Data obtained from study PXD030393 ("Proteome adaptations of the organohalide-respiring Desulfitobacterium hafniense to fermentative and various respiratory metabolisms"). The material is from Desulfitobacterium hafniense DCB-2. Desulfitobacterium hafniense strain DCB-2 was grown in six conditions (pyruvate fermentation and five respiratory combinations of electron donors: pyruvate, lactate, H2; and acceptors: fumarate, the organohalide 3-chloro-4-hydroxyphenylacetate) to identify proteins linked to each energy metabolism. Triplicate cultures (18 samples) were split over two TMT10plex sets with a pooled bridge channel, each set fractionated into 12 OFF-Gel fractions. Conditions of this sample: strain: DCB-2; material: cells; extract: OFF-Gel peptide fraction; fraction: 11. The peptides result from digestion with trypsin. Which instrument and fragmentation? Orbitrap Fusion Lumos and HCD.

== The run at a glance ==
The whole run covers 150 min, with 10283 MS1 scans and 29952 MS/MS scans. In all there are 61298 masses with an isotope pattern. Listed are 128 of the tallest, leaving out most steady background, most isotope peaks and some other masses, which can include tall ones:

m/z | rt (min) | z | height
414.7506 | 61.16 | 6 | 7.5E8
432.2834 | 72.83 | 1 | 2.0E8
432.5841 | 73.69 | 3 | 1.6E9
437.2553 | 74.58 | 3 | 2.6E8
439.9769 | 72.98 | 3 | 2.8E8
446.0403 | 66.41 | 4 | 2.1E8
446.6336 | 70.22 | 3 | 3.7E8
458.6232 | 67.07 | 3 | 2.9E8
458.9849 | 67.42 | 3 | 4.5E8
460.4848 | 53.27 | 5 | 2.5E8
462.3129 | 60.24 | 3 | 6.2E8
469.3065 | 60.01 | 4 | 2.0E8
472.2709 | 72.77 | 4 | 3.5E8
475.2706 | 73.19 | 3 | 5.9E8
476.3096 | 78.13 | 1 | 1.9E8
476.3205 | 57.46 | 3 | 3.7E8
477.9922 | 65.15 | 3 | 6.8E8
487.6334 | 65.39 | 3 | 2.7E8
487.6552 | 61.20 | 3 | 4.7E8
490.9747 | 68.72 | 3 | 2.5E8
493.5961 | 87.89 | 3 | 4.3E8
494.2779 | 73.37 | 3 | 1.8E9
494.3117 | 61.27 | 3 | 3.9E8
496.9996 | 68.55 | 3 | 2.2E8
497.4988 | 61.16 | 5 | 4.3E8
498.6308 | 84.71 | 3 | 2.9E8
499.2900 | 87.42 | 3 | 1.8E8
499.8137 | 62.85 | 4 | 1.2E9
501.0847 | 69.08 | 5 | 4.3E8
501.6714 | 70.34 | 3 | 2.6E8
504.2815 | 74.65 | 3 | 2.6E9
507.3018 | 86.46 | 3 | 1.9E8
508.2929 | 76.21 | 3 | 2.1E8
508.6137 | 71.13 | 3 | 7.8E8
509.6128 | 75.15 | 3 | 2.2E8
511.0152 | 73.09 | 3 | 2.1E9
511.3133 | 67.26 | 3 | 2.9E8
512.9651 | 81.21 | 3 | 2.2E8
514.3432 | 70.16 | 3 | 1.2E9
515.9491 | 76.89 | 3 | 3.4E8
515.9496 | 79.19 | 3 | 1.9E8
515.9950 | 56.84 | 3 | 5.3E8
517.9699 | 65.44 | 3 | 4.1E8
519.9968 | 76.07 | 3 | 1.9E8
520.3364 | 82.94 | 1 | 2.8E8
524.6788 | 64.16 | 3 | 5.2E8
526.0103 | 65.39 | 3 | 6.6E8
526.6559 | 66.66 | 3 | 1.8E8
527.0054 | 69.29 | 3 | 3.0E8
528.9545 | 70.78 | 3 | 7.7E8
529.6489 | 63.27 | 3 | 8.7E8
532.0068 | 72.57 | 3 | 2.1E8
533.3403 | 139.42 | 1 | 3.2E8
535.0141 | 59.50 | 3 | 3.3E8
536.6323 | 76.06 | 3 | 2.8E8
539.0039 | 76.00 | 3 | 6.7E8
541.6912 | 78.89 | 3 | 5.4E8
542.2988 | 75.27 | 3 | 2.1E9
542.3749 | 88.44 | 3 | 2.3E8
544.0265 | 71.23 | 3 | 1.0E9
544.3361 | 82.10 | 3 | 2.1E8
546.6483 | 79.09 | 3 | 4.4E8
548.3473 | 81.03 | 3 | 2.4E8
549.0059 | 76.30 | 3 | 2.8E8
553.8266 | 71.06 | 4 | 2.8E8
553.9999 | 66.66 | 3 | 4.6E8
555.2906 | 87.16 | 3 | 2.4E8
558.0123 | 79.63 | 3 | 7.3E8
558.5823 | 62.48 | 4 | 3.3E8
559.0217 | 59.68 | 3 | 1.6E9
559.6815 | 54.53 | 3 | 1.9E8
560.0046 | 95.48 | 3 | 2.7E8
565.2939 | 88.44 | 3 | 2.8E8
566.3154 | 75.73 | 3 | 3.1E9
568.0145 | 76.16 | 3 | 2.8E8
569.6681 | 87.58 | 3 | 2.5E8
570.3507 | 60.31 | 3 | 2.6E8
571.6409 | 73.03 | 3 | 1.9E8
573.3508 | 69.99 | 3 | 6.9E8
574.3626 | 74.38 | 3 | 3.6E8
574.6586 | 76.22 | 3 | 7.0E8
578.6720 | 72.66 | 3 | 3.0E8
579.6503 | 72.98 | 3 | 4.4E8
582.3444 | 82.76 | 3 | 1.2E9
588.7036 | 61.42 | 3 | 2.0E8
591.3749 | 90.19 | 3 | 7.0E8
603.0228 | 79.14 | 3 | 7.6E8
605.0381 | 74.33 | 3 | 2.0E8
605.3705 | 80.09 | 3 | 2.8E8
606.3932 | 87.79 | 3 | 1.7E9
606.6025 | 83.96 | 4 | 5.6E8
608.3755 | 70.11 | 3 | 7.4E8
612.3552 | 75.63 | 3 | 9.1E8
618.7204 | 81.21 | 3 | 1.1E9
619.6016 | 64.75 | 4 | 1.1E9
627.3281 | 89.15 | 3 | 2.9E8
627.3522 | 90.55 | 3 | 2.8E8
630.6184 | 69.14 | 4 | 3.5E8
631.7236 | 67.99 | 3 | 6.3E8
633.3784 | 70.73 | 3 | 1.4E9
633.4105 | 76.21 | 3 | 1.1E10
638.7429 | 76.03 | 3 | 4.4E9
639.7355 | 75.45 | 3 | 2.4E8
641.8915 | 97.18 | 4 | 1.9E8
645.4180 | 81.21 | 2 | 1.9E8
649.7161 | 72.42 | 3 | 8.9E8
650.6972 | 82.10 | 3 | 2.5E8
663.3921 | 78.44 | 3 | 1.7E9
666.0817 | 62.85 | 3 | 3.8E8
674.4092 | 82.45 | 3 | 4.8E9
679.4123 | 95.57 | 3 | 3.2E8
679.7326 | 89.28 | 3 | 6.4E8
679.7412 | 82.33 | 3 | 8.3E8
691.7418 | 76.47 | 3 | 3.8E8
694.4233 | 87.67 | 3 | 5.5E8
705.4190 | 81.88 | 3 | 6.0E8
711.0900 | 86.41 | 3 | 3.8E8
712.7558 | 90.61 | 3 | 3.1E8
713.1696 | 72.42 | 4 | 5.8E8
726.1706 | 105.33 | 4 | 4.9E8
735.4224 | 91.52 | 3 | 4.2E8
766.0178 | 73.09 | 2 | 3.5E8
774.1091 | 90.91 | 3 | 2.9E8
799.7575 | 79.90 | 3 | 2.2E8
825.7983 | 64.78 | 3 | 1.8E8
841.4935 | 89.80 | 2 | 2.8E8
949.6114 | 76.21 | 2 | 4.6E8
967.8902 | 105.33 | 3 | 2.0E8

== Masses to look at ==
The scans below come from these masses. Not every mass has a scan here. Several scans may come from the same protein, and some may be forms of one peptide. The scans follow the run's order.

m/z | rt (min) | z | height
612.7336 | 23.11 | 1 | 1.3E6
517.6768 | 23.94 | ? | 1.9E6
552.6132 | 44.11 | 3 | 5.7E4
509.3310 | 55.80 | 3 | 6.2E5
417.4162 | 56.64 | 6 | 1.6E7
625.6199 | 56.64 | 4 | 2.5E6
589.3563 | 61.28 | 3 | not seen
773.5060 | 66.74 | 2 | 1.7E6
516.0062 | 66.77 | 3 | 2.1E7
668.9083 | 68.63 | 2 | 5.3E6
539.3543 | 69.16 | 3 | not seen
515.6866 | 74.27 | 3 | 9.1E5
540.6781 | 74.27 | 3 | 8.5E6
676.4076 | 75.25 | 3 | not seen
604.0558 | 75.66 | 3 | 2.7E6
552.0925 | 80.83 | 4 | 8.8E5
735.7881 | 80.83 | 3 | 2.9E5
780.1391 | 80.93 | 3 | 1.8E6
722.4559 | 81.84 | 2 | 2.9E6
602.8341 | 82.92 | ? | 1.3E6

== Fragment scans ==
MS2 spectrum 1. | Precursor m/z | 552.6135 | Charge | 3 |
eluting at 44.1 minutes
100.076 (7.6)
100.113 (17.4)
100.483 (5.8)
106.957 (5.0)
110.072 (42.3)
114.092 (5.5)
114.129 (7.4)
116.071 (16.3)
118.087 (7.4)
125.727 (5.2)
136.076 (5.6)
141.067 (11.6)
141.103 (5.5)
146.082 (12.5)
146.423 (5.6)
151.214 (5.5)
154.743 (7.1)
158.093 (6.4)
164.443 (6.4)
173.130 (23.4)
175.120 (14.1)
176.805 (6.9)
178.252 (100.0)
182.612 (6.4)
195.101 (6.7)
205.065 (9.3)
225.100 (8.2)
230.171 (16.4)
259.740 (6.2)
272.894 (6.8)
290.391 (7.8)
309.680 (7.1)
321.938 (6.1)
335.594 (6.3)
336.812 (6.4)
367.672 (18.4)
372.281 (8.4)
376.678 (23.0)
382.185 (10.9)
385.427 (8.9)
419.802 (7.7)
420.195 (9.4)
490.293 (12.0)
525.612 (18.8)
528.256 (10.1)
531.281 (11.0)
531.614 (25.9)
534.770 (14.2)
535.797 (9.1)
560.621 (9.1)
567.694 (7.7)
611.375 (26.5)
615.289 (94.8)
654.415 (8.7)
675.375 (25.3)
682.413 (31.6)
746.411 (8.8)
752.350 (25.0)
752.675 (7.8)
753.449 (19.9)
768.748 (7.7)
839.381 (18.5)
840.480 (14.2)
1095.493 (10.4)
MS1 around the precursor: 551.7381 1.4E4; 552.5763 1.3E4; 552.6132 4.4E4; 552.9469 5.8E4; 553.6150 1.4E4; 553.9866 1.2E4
Top candidate: [+229.1629]-M[+15.9949]IAGGAASHSEH[+15.9949]AR, medium
Fragment matches:
- y1, 175.120
- y4, 528.256
- y5, 615.289
- y6, 752.350
- y6 2+, 376.678
- y7, 839.381
- y7 2+, 420.195
- y11, 1095.493
- b2, 490.293
- b5, 675.375
- b6, 746.411
- y1-NH3, 158.093
- y3-NH3, 382.185
- y6-H2O 2+, 367.672
- b5-CH4SO, 611.375
- b6-CH4SO, 682.413
- b7-CH4SO, 753.449
- b8-CH4SO, 840.480
- p-CH4SO 3+, 531.281
- imm(H), 110.072
- whole tag, 230.171

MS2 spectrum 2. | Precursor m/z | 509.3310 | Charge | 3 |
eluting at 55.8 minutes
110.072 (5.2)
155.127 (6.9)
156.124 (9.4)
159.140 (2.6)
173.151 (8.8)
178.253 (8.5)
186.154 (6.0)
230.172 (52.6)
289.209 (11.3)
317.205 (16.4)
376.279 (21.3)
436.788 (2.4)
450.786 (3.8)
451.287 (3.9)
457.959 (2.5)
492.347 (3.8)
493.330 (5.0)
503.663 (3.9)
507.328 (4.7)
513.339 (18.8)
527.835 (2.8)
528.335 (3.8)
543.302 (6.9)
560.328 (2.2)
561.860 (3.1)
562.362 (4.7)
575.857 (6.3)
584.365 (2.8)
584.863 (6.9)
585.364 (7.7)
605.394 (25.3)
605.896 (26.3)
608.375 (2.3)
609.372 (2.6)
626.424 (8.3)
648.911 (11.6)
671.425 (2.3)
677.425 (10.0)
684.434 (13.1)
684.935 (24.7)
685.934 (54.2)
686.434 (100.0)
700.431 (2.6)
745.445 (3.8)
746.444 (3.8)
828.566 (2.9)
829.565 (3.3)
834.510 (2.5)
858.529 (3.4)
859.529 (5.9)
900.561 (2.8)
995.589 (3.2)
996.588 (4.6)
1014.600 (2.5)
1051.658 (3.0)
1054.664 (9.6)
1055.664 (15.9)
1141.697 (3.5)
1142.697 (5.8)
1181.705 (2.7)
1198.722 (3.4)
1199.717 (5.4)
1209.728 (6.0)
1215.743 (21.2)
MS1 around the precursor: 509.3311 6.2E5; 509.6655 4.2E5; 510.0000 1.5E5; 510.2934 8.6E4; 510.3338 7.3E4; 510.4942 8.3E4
Top candidate: [+229.1629]-SPEK[+229.1629]LHK[+229.1629], fairly high
Fragment matches:
- y1, 376.279
- y2, 513.339
- y3, 626.424
- y4 2+, 492.347
- y6 2+, 605.394
- b1, 317.205
- b3, 543.302
- b4, 900.561
- b4 2+, 450.786
- b5 2+, 507.328
- b6 2+, 575.857
- a1, 289.209
- internal PEK[+229.1629], 584.365
- internal PEK[+229.1629]LH, 834.510
- imm(H), 110.072
- whole tag, 230.172
- b4 2+ isotope, 451.287
- y6 2+ isotope, 605.896

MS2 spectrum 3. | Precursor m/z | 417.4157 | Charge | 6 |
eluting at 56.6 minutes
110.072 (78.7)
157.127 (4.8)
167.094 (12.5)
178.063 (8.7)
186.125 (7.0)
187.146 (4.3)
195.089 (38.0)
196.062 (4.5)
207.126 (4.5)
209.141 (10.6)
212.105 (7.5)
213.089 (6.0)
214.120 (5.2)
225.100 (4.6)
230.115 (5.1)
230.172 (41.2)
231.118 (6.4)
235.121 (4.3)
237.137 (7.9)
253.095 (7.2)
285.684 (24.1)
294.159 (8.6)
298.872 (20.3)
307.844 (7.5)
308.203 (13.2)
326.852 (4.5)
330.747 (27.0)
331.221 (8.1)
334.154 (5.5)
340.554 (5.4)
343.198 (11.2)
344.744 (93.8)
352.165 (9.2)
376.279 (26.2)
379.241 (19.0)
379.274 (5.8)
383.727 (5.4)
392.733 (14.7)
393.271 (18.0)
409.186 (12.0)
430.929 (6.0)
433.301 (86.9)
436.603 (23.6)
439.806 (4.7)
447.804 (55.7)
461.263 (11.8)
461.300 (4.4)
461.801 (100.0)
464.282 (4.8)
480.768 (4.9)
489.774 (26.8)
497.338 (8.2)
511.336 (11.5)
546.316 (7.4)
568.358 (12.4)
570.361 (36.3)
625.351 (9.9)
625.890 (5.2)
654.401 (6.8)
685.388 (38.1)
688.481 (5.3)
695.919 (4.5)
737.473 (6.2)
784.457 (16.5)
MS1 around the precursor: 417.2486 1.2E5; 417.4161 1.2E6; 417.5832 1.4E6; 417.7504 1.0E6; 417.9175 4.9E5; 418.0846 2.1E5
Top candidate: no confident match

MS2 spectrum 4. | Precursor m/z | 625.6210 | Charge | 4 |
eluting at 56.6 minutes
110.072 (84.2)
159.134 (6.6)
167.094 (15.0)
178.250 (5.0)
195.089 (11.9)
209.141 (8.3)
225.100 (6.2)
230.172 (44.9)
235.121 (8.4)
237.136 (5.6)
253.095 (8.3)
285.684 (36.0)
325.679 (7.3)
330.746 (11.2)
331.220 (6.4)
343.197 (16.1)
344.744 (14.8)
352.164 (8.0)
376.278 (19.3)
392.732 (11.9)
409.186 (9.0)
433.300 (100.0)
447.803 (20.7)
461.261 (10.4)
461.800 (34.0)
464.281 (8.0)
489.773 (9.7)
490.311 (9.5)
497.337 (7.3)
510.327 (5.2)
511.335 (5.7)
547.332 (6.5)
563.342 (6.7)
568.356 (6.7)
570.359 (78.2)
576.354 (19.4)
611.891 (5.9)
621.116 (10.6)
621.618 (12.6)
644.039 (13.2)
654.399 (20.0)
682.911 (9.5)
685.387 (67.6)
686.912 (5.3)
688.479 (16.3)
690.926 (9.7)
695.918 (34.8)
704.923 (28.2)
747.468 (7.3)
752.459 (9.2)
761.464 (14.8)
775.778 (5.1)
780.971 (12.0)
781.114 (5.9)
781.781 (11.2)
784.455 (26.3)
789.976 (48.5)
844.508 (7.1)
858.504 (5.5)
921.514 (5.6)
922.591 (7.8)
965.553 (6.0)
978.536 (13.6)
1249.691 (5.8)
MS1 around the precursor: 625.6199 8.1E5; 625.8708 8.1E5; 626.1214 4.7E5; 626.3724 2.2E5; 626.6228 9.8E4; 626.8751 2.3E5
Top candidate: no peptide assigned

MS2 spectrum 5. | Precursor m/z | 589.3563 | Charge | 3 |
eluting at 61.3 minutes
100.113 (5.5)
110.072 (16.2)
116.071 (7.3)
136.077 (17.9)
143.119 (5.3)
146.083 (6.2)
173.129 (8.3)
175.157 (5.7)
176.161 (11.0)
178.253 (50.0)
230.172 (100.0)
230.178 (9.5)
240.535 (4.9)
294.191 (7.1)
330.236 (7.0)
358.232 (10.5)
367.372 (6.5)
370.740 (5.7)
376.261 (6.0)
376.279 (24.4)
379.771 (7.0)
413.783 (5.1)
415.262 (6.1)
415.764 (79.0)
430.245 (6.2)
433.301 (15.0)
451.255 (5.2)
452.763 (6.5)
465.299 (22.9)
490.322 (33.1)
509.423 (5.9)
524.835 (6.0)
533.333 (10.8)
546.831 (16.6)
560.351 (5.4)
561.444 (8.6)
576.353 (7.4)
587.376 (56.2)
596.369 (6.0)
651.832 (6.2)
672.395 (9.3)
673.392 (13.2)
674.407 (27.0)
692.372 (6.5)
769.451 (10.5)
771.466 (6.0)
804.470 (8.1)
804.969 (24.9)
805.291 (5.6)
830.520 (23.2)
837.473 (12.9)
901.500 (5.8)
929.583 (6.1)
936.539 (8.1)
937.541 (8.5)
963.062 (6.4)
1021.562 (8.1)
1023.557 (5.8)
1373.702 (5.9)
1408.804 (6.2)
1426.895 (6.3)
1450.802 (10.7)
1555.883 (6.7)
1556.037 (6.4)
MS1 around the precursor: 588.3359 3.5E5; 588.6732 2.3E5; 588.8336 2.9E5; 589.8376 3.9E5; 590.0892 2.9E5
Top candidate: [+229.1629]-QK[+229.1629]DVYSPGGK[+229.1629], high
Fragment matches:
- y1, 376.279
- y2, 433.301
- y3, 490.322
- y4, 587.376
- y4 2+, 294.191
- y5, 674.407
- y6, 837.473
- y7, 936.539
- b1, 358.232
- b3, 830.520
- b3 2+, 415.764
- b4, 929.583
- b4 2+, 465.299
- b5 2+, 546.831
- a1, 330.236
- imm(Y), 136.077
- whole tag, 230.172
- y7 isotope, 937.541

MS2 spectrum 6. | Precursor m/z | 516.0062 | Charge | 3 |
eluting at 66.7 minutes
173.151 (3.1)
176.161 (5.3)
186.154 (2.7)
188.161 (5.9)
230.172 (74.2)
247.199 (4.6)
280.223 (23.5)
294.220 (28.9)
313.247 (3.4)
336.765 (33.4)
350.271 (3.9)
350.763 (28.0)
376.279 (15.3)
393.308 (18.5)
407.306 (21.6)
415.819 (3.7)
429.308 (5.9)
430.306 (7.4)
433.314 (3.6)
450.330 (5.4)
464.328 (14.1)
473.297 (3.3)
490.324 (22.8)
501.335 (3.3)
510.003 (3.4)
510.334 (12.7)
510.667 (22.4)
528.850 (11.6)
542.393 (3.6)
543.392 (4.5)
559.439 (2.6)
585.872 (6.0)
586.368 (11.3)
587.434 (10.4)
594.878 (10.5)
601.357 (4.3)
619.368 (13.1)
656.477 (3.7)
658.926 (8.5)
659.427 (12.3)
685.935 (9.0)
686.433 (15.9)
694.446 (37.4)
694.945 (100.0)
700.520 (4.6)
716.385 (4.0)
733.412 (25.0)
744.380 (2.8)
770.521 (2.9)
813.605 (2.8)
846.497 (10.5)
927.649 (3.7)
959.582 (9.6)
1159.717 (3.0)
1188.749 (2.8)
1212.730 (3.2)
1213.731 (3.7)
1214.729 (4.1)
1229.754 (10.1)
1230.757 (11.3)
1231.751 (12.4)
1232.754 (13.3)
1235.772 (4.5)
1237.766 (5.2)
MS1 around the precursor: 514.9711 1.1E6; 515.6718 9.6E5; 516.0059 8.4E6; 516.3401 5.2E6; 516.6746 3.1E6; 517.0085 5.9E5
Top candidate: [+229.1629]-K[+229.1629]LLNENK[+229.1629], high
Fragment matches:
- y1, 376.279
- y2, 490.324
- y3, 619.368
- y4, 733.412
- y5, 846.497
- y6, 959.582
- b1, 587.434
- b1 2+, 294.220
- b2, 700.520
- b2 2+, 350.763
- b3, 813.605
- b3 2+, 407.306
- b4, 927.649
- b4 2+, 464.328
- b5 2+, 528.850
- b6 2+, 585.872
- y2-NH3, 473.297
- y3-H2O, 601.357
- y4-NH3, 716.385
- a1, 559.439
- p-H2O 3+, 510.003
- p-NH3 3+, 510.334
- whole tag, 230.172
- p-NH3 3+ isotope, 510.667

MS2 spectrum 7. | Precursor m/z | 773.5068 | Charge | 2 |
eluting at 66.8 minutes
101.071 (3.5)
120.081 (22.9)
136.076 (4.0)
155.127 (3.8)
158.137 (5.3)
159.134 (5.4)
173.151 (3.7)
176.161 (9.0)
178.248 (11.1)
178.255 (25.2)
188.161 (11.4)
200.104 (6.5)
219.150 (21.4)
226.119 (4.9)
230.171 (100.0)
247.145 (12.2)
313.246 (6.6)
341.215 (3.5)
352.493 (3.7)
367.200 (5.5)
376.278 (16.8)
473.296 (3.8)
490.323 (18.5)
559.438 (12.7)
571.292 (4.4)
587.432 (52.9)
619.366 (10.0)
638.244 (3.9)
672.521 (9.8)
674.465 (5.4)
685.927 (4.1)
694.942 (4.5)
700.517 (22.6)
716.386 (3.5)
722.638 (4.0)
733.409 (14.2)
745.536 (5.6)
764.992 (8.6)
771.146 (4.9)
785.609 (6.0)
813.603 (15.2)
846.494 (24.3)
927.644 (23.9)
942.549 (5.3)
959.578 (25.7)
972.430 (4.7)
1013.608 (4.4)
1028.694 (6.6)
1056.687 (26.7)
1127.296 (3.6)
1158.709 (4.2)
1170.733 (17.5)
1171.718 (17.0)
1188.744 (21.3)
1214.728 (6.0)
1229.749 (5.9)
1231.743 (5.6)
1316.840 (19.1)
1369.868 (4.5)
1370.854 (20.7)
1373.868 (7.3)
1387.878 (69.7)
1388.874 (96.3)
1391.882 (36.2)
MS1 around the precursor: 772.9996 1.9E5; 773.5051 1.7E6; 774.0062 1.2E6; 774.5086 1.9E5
The same neutral mass as scan 6, in a different charge state and at about the same time. Recurring here: scan 6's b3, b4, y1, y2, y3, y4, y5 and y6.
Top candidate: [+229.1629]-K[+229.1629]LLNENK[+229.1629], high
Fragment matches:
- y1, 376.278
- y2, 490.323
- y3, 619.366
- y4, 733.409
- y5, 846.494
- y6, 959.578
- b1, 587.432
- b2, 700.517
- b3, 813.603
- b4, 927.644
- b5, 1056.687
- b6, 1170.733
- y2-NH3, 473.296
- y4-NH3, 716.386
- y6-NH3, 942.549
- a1, 559.438
- a2, 672.521
- a3, 785.609
- a5, 1028.694
- p-NH3 2+, 764.992
- whole tag, 230.171

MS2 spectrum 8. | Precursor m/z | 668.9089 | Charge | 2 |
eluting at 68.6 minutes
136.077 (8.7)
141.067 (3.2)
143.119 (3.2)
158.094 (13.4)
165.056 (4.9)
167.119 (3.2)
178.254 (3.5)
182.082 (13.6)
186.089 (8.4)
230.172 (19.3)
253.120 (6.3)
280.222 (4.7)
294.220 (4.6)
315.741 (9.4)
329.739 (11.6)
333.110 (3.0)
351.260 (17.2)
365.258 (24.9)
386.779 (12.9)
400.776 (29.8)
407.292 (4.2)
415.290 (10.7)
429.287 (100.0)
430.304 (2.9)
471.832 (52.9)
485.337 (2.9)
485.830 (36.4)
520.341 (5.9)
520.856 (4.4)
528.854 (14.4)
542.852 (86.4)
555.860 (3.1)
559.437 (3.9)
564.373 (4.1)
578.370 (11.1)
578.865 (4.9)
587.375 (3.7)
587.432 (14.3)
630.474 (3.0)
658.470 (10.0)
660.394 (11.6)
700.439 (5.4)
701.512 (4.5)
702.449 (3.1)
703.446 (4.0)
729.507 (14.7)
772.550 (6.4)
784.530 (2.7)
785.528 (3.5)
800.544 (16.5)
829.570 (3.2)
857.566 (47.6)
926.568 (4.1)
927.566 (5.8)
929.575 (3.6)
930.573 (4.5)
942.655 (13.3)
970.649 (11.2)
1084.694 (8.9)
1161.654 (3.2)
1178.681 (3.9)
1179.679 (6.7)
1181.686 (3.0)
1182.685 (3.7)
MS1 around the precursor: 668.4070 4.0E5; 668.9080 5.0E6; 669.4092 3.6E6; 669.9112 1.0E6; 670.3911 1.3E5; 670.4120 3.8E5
Top candidate: [+229.1629]-K[+229.1629]AAAGINAY, high
Fragment matches:
- y1, 182.082
- y2, 253.120
- b1, 587.432
- b2, 658.470
- b3, 729.507
- b4, 800.544
- b4 2+, 400.776
- b5, 857.566
- b5 2+, 429.287
- b6, 970.649
- b6 2+, 485.830
- b7, 1084.694
- b7 2+, 542.852
- b8 2+, 578.370
- a1, 559.437
- a2, 630.474
- a3, 701.512
- a4, 772.550
- a5, 829.570
- a6, 942.655
- p-NH3 2+, 660.394
- internal NA-CO, 158.094
- internal NA, 186.089
- imm(Y), 136.077
- whole tag, 230.172

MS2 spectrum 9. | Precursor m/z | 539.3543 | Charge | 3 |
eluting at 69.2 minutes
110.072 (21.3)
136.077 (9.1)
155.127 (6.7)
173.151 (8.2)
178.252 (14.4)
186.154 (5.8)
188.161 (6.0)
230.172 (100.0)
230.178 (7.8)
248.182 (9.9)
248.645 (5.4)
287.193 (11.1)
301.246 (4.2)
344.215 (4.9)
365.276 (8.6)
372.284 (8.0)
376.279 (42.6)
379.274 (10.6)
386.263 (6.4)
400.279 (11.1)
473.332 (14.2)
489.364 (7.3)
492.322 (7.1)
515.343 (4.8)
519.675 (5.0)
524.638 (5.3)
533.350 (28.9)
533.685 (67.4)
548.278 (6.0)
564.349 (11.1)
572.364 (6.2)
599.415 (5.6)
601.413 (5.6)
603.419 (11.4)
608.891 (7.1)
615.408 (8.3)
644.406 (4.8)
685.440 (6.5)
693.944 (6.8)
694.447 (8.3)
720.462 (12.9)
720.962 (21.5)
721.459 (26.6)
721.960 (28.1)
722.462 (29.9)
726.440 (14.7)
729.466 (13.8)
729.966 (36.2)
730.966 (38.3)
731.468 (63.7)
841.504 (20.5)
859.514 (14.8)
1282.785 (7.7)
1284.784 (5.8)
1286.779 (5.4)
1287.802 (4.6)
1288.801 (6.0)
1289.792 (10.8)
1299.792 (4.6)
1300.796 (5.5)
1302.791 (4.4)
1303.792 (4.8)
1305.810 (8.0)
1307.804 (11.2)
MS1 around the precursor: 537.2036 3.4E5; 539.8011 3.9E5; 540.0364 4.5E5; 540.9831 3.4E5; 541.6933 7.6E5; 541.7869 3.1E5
Top candidate: no confident match

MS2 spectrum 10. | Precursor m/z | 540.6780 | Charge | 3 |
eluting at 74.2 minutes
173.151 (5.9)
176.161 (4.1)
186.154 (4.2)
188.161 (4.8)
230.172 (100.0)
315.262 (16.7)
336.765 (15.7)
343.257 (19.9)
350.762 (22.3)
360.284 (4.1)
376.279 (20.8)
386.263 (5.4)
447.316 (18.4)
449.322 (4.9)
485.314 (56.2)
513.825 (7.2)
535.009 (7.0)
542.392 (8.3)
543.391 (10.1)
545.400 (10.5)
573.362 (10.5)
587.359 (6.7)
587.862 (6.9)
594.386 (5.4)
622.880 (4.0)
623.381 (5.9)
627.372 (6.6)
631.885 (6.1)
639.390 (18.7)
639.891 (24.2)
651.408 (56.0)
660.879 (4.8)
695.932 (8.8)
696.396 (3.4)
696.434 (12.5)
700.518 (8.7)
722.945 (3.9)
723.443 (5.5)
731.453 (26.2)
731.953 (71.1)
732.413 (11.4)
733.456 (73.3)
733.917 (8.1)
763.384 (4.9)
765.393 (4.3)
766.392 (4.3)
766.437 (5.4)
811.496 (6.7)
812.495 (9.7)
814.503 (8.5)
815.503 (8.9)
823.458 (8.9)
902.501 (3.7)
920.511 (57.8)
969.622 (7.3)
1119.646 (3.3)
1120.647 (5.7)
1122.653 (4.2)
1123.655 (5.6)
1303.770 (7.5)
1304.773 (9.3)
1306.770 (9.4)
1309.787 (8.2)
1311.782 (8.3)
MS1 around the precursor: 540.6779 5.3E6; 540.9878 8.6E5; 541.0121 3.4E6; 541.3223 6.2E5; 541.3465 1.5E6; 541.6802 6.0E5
Top candidate: [+229.1629]-IK[+229.1629]PGDGFAK[+229.1629], high
Fragment matches:
- y1, 376.279
- y2, 447.316
- y3, 594.386
- y4, 651.408
- y5, 766.437
- y6, 823.458
- y7, 920.511
- y8 2+, 639.390
- b1, 343.257
- b2, 700.518
- b2 2+, 350.762
- b5, 969.622
- b5 2+, 485.314
- b6 2+, 513.825
- b7 2+, 587.359
- b8 2+, 622.880
- y7-H2O, 902.501
- a1, 315.262
- internal K[+229.1629]PGD, 627.372
- whole tag, 230.172
- b7 2+ isotope, 587.862
- b8 2+ isotope, 623.381
- y8 2+ isotope, 639.891

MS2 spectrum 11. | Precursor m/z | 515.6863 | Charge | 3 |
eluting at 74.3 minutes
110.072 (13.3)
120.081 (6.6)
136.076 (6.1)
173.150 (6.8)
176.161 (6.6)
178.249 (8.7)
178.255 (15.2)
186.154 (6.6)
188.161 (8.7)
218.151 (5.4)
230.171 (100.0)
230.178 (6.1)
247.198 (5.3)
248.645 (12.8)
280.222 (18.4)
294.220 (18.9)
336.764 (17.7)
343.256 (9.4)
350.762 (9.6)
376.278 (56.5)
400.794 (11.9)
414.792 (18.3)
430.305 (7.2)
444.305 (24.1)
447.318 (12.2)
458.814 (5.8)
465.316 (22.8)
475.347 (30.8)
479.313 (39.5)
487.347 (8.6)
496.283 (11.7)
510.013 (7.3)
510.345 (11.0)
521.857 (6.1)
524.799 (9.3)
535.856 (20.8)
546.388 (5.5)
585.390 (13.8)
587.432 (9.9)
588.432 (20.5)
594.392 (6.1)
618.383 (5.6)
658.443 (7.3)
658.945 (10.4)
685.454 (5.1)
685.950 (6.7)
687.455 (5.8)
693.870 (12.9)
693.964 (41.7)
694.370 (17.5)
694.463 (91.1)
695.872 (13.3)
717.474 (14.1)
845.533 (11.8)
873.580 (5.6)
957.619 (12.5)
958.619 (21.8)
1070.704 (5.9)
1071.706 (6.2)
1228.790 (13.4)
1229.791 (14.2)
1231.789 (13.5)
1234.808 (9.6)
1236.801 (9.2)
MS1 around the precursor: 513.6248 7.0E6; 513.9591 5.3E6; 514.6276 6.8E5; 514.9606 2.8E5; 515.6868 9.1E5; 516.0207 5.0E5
Top candidate: [+229.1629]-K[+229.1629]IQEIVK[+229.1629], high
Fragment matches:
- y1, 376.278
- y2, 475.347
- y3, 588.432
- y4, 717.474
- y5, 845.533
- y6, 958.619
- b1, 587.432
- b1 2+, 294.220
- b2 2+, 350.762
- b3 2+, 414.792
- b4, 957.619
- b4 2+, 479.313
- b5, 1070.704
- b5 2+, 535.856
- b6 2+, 585.390
- p-NH3 3+, 510.013
- whole tag, 230.171
- p-NH3 3+ isotope, 510.345
- b5 isotope, 1071.706

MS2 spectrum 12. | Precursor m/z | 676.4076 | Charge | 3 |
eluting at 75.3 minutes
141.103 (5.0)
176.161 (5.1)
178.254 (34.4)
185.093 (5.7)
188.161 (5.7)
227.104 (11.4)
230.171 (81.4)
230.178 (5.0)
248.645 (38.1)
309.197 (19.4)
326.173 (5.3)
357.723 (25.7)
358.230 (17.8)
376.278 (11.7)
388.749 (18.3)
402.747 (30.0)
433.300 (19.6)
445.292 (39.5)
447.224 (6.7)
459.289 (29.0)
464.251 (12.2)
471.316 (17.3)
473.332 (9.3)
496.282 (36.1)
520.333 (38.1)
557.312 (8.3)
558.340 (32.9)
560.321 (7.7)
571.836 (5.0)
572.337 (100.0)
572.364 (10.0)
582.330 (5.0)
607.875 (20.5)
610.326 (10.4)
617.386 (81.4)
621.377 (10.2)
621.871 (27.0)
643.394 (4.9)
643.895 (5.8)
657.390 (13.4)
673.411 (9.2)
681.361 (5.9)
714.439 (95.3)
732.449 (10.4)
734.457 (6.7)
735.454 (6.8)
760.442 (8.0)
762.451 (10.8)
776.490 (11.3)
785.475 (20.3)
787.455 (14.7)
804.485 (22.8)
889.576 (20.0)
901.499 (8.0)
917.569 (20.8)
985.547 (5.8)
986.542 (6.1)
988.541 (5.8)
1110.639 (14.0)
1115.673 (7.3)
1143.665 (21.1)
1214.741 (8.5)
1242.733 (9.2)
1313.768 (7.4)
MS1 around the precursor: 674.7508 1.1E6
Top candidate: [+229.1629]-GC[+57.0215]K[+229.1629]IPEVAPPSGK[+229.1629], high
Fragment matches:
- y1, 376.278
- y2, 433.300
- y3, 520.333
- y4, 617.386
- y4 2+, 309.197
- y5, 714.439
- y5 2+, 357.723
- y6, 785.475
- y9, 1110.639
- b2, 447.224
- b3, 804.485
- b3 2+, 402.747
- b4, 917.569
- b4 2+, 459.289
- b6, 1143.665
- b6 2+, 572.337
- b7, 1242.733
- b7 2+, 621.871
- b8, 1313.768
- b8 2+, 657.390
- b3-NH3, 787.455
- a3, 776.490
- a4, 889.576
- a6, 1115.673
- a7, 1214.741
- internal PS, 185.093
- internal PE, 227.104
- internal PEV, 326.173
- whole tag, 230.171

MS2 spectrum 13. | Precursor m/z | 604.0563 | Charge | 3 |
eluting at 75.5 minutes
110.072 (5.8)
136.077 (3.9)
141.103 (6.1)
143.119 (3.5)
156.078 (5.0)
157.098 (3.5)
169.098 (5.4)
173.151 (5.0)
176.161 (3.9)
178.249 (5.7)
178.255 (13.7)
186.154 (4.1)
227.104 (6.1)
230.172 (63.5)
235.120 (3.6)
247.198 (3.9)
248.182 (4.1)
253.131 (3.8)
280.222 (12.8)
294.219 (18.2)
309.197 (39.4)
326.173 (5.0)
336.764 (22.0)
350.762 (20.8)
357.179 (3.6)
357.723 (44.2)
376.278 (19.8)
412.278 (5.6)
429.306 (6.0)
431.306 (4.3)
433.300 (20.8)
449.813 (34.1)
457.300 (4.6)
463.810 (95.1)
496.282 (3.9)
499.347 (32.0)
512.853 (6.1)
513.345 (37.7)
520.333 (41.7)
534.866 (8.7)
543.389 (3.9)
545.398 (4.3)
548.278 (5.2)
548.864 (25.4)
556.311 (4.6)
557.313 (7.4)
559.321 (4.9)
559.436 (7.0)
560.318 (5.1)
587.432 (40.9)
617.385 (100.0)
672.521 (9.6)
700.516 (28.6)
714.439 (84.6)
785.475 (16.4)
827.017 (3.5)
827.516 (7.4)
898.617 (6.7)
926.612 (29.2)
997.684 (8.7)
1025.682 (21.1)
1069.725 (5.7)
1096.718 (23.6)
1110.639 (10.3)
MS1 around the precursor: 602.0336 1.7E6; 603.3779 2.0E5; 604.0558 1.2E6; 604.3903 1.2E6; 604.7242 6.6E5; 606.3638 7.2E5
Compared with scan 12, the neutral mass is about 217.05 Da lighter. Recurring here: that scan's y2, y3, y4, y4 2+, y5, y5 2+, y6 and y9. Moved by the same mass, divided by the ion's charge: scan 12's b3 to 587.432 (b1 here), b3 2+ to 294.219 (b1 2+ here), b4 to 700.516 (b2 here), b4 2+ to 350.762 (b2 2+ here), b6 to 926.612 (b4 here).
Top candidate: [+229.1629]-K[+229.1629]IPEVAPPSGK[+229.1629], high
Fragment matches:
- y1, 376.278
- y2, 433.300
- y3, 520.333
- y4, 617.385
- y4 2+, 309.197
- y5, 714.439
- y5 2+, 357.723
- y6, 785.475
- y9, 1110.639
- b1, 587.432
- b1 2+, 294.219
- b2, 700.516
- b2 2+, 350.762
- b4, 926.612
- b4 2+, 463.810
- b5, 1025.682
- b5 2+, 513.345
- b6, 1096.718
- b6 2+, 548.864
- a1, 559.436
- a2, 672.521
- a4, 898.617
- a5, 997.684
- internal AP-CO, 141.103
- internal AP, 169.098
- internal PE, 227.104
- internal PEV, 326.173
- whole tag, 230.172

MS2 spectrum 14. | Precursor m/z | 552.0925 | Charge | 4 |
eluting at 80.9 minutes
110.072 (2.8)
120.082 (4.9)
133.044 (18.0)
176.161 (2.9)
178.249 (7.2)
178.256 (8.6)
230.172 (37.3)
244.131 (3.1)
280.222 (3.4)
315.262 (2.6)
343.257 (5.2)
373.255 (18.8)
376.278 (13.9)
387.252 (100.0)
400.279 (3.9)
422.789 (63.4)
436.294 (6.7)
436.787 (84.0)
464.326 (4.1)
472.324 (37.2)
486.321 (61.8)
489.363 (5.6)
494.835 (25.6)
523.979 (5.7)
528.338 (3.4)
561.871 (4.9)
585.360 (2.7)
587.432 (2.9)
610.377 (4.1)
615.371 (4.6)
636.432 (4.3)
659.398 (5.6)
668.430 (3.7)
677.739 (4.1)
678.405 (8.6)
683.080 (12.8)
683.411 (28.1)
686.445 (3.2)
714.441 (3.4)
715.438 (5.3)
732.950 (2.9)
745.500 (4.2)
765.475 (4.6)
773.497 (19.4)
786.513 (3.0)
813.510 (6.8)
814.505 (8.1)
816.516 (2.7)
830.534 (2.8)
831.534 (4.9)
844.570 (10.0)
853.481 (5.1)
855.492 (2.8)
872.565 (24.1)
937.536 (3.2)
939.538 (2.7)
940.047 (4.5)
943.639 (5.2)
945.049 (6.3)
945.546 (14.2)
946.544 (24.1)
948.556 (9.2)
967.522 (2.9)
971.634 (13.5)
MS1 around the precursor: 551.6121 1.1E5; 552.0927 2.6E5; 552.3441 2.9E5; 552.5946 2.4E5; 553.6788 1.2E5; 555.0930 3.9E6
Top candidate: [+229.1629]-LGQGRENVK[+229.1629]EFLK[+229.1629], fairly high
Fragment matches:
- y1, 376.278
- y2, 489.363
- y3, 636.432
- y4, 765.475
- y5 2+, 561.871
- y7 2+, 668.430
- y8 2+, 732.950
- b1, 343.257
- b2, 400.279
- b3, 528.338
- b4, 585.360
- b10 3+, 523.979
- b6-NH3, 853.481
- b7-NH3, 967.522
- a1, 315.262
- imm(F), 120.082
- whole tag, 230.172

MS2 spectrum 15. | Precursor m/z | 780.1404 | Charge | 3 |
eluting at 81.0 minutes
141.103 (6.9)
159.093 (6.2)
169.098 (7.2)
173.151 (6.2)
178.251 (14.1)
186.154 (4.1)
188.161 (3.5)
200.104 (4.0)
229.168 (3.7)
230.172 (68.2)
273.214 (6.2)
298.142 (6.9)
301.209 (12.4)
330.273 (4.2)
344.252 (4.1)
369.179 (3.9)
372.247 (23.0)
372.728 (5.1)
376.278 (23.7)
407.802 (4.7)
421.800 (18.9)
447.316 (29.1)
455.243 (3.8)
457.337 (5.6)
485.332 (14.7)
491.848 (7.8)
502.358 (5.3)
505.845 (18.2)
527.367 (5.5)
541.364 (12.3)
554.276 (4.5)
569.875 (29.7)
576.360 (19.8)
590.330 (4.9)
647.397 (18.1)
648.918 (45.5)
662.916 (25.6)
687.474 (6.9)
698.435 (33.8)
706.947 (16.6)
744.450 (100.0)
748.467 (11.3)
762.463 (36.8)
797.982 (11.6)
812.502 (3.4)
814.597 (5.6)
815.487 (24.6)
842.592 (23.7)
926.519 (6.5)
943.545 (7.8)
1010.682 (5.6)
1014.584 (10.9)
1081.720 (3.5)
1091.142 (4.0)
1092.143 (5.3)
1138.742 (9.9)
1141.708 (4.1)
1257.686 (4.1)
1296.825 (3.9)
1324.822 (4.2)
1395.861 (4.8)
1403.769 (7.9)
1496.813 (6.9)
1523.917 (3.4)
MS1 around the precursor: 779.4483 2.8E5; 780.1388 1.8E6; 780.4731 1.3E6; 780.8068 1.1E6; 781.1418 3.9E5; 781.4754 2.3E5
Top candidate: [+229.1629]-AAIK[+229.1629]PAAGWAQAPAEAK[+229.1629], high
Fragment matches:
- y1, 376.278
- y2, 447.316
- y3, 576.360
- y4, 647.397
- y5, 744.450
- y5 2+, 372.728
- y6, 815.487
- y7, 943.545
- y8, 1014.584
- y10, 1257.686
- y13, 1496.813
- b1, 301.209
- b2, 372.247
- b3, 485.332
- b4, 842.592
- b4 2+, 421.800
- b6, 1010.682
- b6 2+, 505.845
- b7, 1081.720
- b7 2+, 541.364
- b8, 1138.742
- b8 2+, 569.875
- b9, 1324.822
- b9 2+, 662.916
- b10, 1395.861
- b10 2+, 698.435
- b11, 1523.917
- b11 2+, 762.463
- b12 2+, 797.982
- y7-NH3, 926.519
- a1, 273.214
- a2, 344.252
- a3, 457.337
- a4, 814.597
- a9, 1296.825
- internal PA-CO, 141.103
- internal PA, 169.098
- internal AQ, 200.104
- internal PAE, 298.142
- internal APAE, 369.179
- internal PAAGWA, 554.276
- imm(W), 159.093
- whole tag, 230.172

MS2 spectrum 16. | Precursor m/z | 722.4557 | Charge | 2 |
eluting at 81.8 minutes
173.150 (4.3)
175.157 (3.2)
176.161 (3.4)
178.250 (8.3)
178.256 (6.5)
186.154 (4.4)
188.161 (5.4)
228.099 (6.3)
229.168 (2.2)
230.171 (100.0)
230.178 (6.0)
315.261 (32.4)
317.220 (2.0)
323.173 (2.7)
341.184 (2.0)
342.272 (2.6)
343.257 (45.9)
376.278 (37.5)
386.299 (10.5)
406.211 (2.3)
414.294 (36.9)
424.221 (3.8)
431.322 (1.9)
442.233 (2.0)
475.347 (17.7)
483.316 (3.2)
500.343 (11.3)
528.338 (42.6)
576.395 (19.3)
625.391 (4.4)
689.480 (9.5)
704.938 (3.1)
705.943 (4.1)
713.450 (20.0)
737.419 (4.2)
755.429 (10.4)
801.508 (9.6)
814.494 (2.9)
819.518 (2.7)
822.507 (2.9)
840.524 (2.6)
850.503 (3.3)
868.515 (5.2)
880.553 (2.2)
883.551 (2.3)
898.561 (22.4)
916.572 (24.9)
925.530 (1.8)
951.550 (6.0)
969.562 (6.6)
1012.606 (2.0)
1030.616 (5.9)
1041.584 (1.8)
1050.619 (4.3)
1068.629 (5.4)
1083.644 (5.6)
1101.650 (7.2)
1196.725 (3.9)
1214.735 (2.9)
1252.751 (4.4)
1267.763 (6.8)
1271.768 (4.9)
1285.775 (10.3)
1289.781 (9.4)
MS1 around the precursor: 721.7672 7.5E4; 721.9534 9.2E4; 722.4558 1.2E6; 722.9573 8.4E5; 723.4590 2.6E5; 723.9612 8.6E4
Top candidate: no peptide assigned

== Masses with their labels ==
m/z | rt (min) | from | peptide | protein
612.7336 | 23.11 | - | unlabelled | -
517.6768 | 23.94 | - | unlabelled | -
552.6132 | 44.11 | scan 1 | [+229.1629]-M[+15.9949]IAGGAASHSEH[+15.9949]AR (uncertain) | Carbon monoxide dehydrogenase (B8FXA3), if the peptide is right
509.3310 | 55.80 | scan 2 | [+229.1629]-SPEK[+229.1629]LHK[+229.1629] | Carbon monoxide dehydrogenase (B8FXA3)
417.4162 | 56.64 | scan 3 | unlabelled | -
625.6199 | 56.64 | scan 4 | unlabelled | -
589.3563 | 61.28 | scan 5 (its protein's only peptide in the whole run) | [+229.1629]-QK[+229.1629]DVYSPGGK[+229.1629] | Radical SAM domain protein (B8G088) (rests on one peptide)
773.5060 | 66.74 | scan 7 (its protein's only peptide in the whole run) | [+229.1629]-K[+229.1629]LLNENK[+229.1629] | 4Fe-4S ferredoxin iron-sulfur binding domain protein (B8FRA8) (rests on one peptide)
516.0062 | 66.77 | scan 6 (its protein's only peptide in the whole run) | [+229.1629]-K[+229.1629]LLNENK[+229.1629] | 4Fe-4S ferredoxin iron-sulfur binding domain protein (B8FRA8) (rests on one peptide)
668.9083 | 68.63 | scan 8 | [+229.1629]-K[+229.1629]AAAGINAY | Glutamate synthase (NADPH), homotetrameric (B8FQ58)
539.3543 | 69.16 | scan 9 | unlabelled | -
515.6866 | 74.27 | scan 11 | [+229.1629]-K[+229.1629]IQEIVK[+229.1629] | Beta-lactamase domain protein (B8G130)
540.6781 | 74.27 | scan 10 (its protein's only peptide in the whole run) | [+229.1629]-IK[+229.1629]PGDGFAK[+229.1629] | menC (rests on one peptide)
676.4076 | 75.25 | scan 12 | [+229.1629]-GC[+57.0215]K[+229.1629]IPEVAPPSGK[+229.1629] | Glutamate synthase (NADPH), homotetrameric (B8FQ58)
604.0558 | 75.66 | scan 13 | [+229.1629]-K[+229.1629]IPEVAPPSGK[+229.1629] | Glutamate synthase (NADPH), homotetrameric (B8FQ58)
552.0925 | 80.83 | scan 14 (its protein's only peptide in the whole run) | [+229.1629]-LGQGRENVK[+229.1629]EFLK[+229.1629] | recA (rests on one peptide)
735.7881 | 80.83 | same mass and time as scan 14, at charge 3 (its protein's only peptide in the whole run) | [+229.1629]-LGQGRENVK[+229.1629]EFLK[+229.1629] | recA (rests on one peptide)
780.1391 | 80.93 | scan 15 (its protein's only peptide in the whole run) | [+229.1629]-AAIK[+229.1629]PAAGWAQAPAEAK[+229.1629] | Type I phosphodiesterase/nucleotide pyrophosphatase (B8FV37) (rests on one peptide)
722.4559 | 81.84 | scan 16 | unlabelled | -
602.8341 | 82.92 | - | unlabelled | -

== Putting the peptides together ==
- Scans 8, 12 and 13: 3 peptides of Glutamate synthase (NADPH), homotetrameric (Dhaf_3501, B8FQ58). These scans cover residues 128-140 and 450-458 of its 463 residues.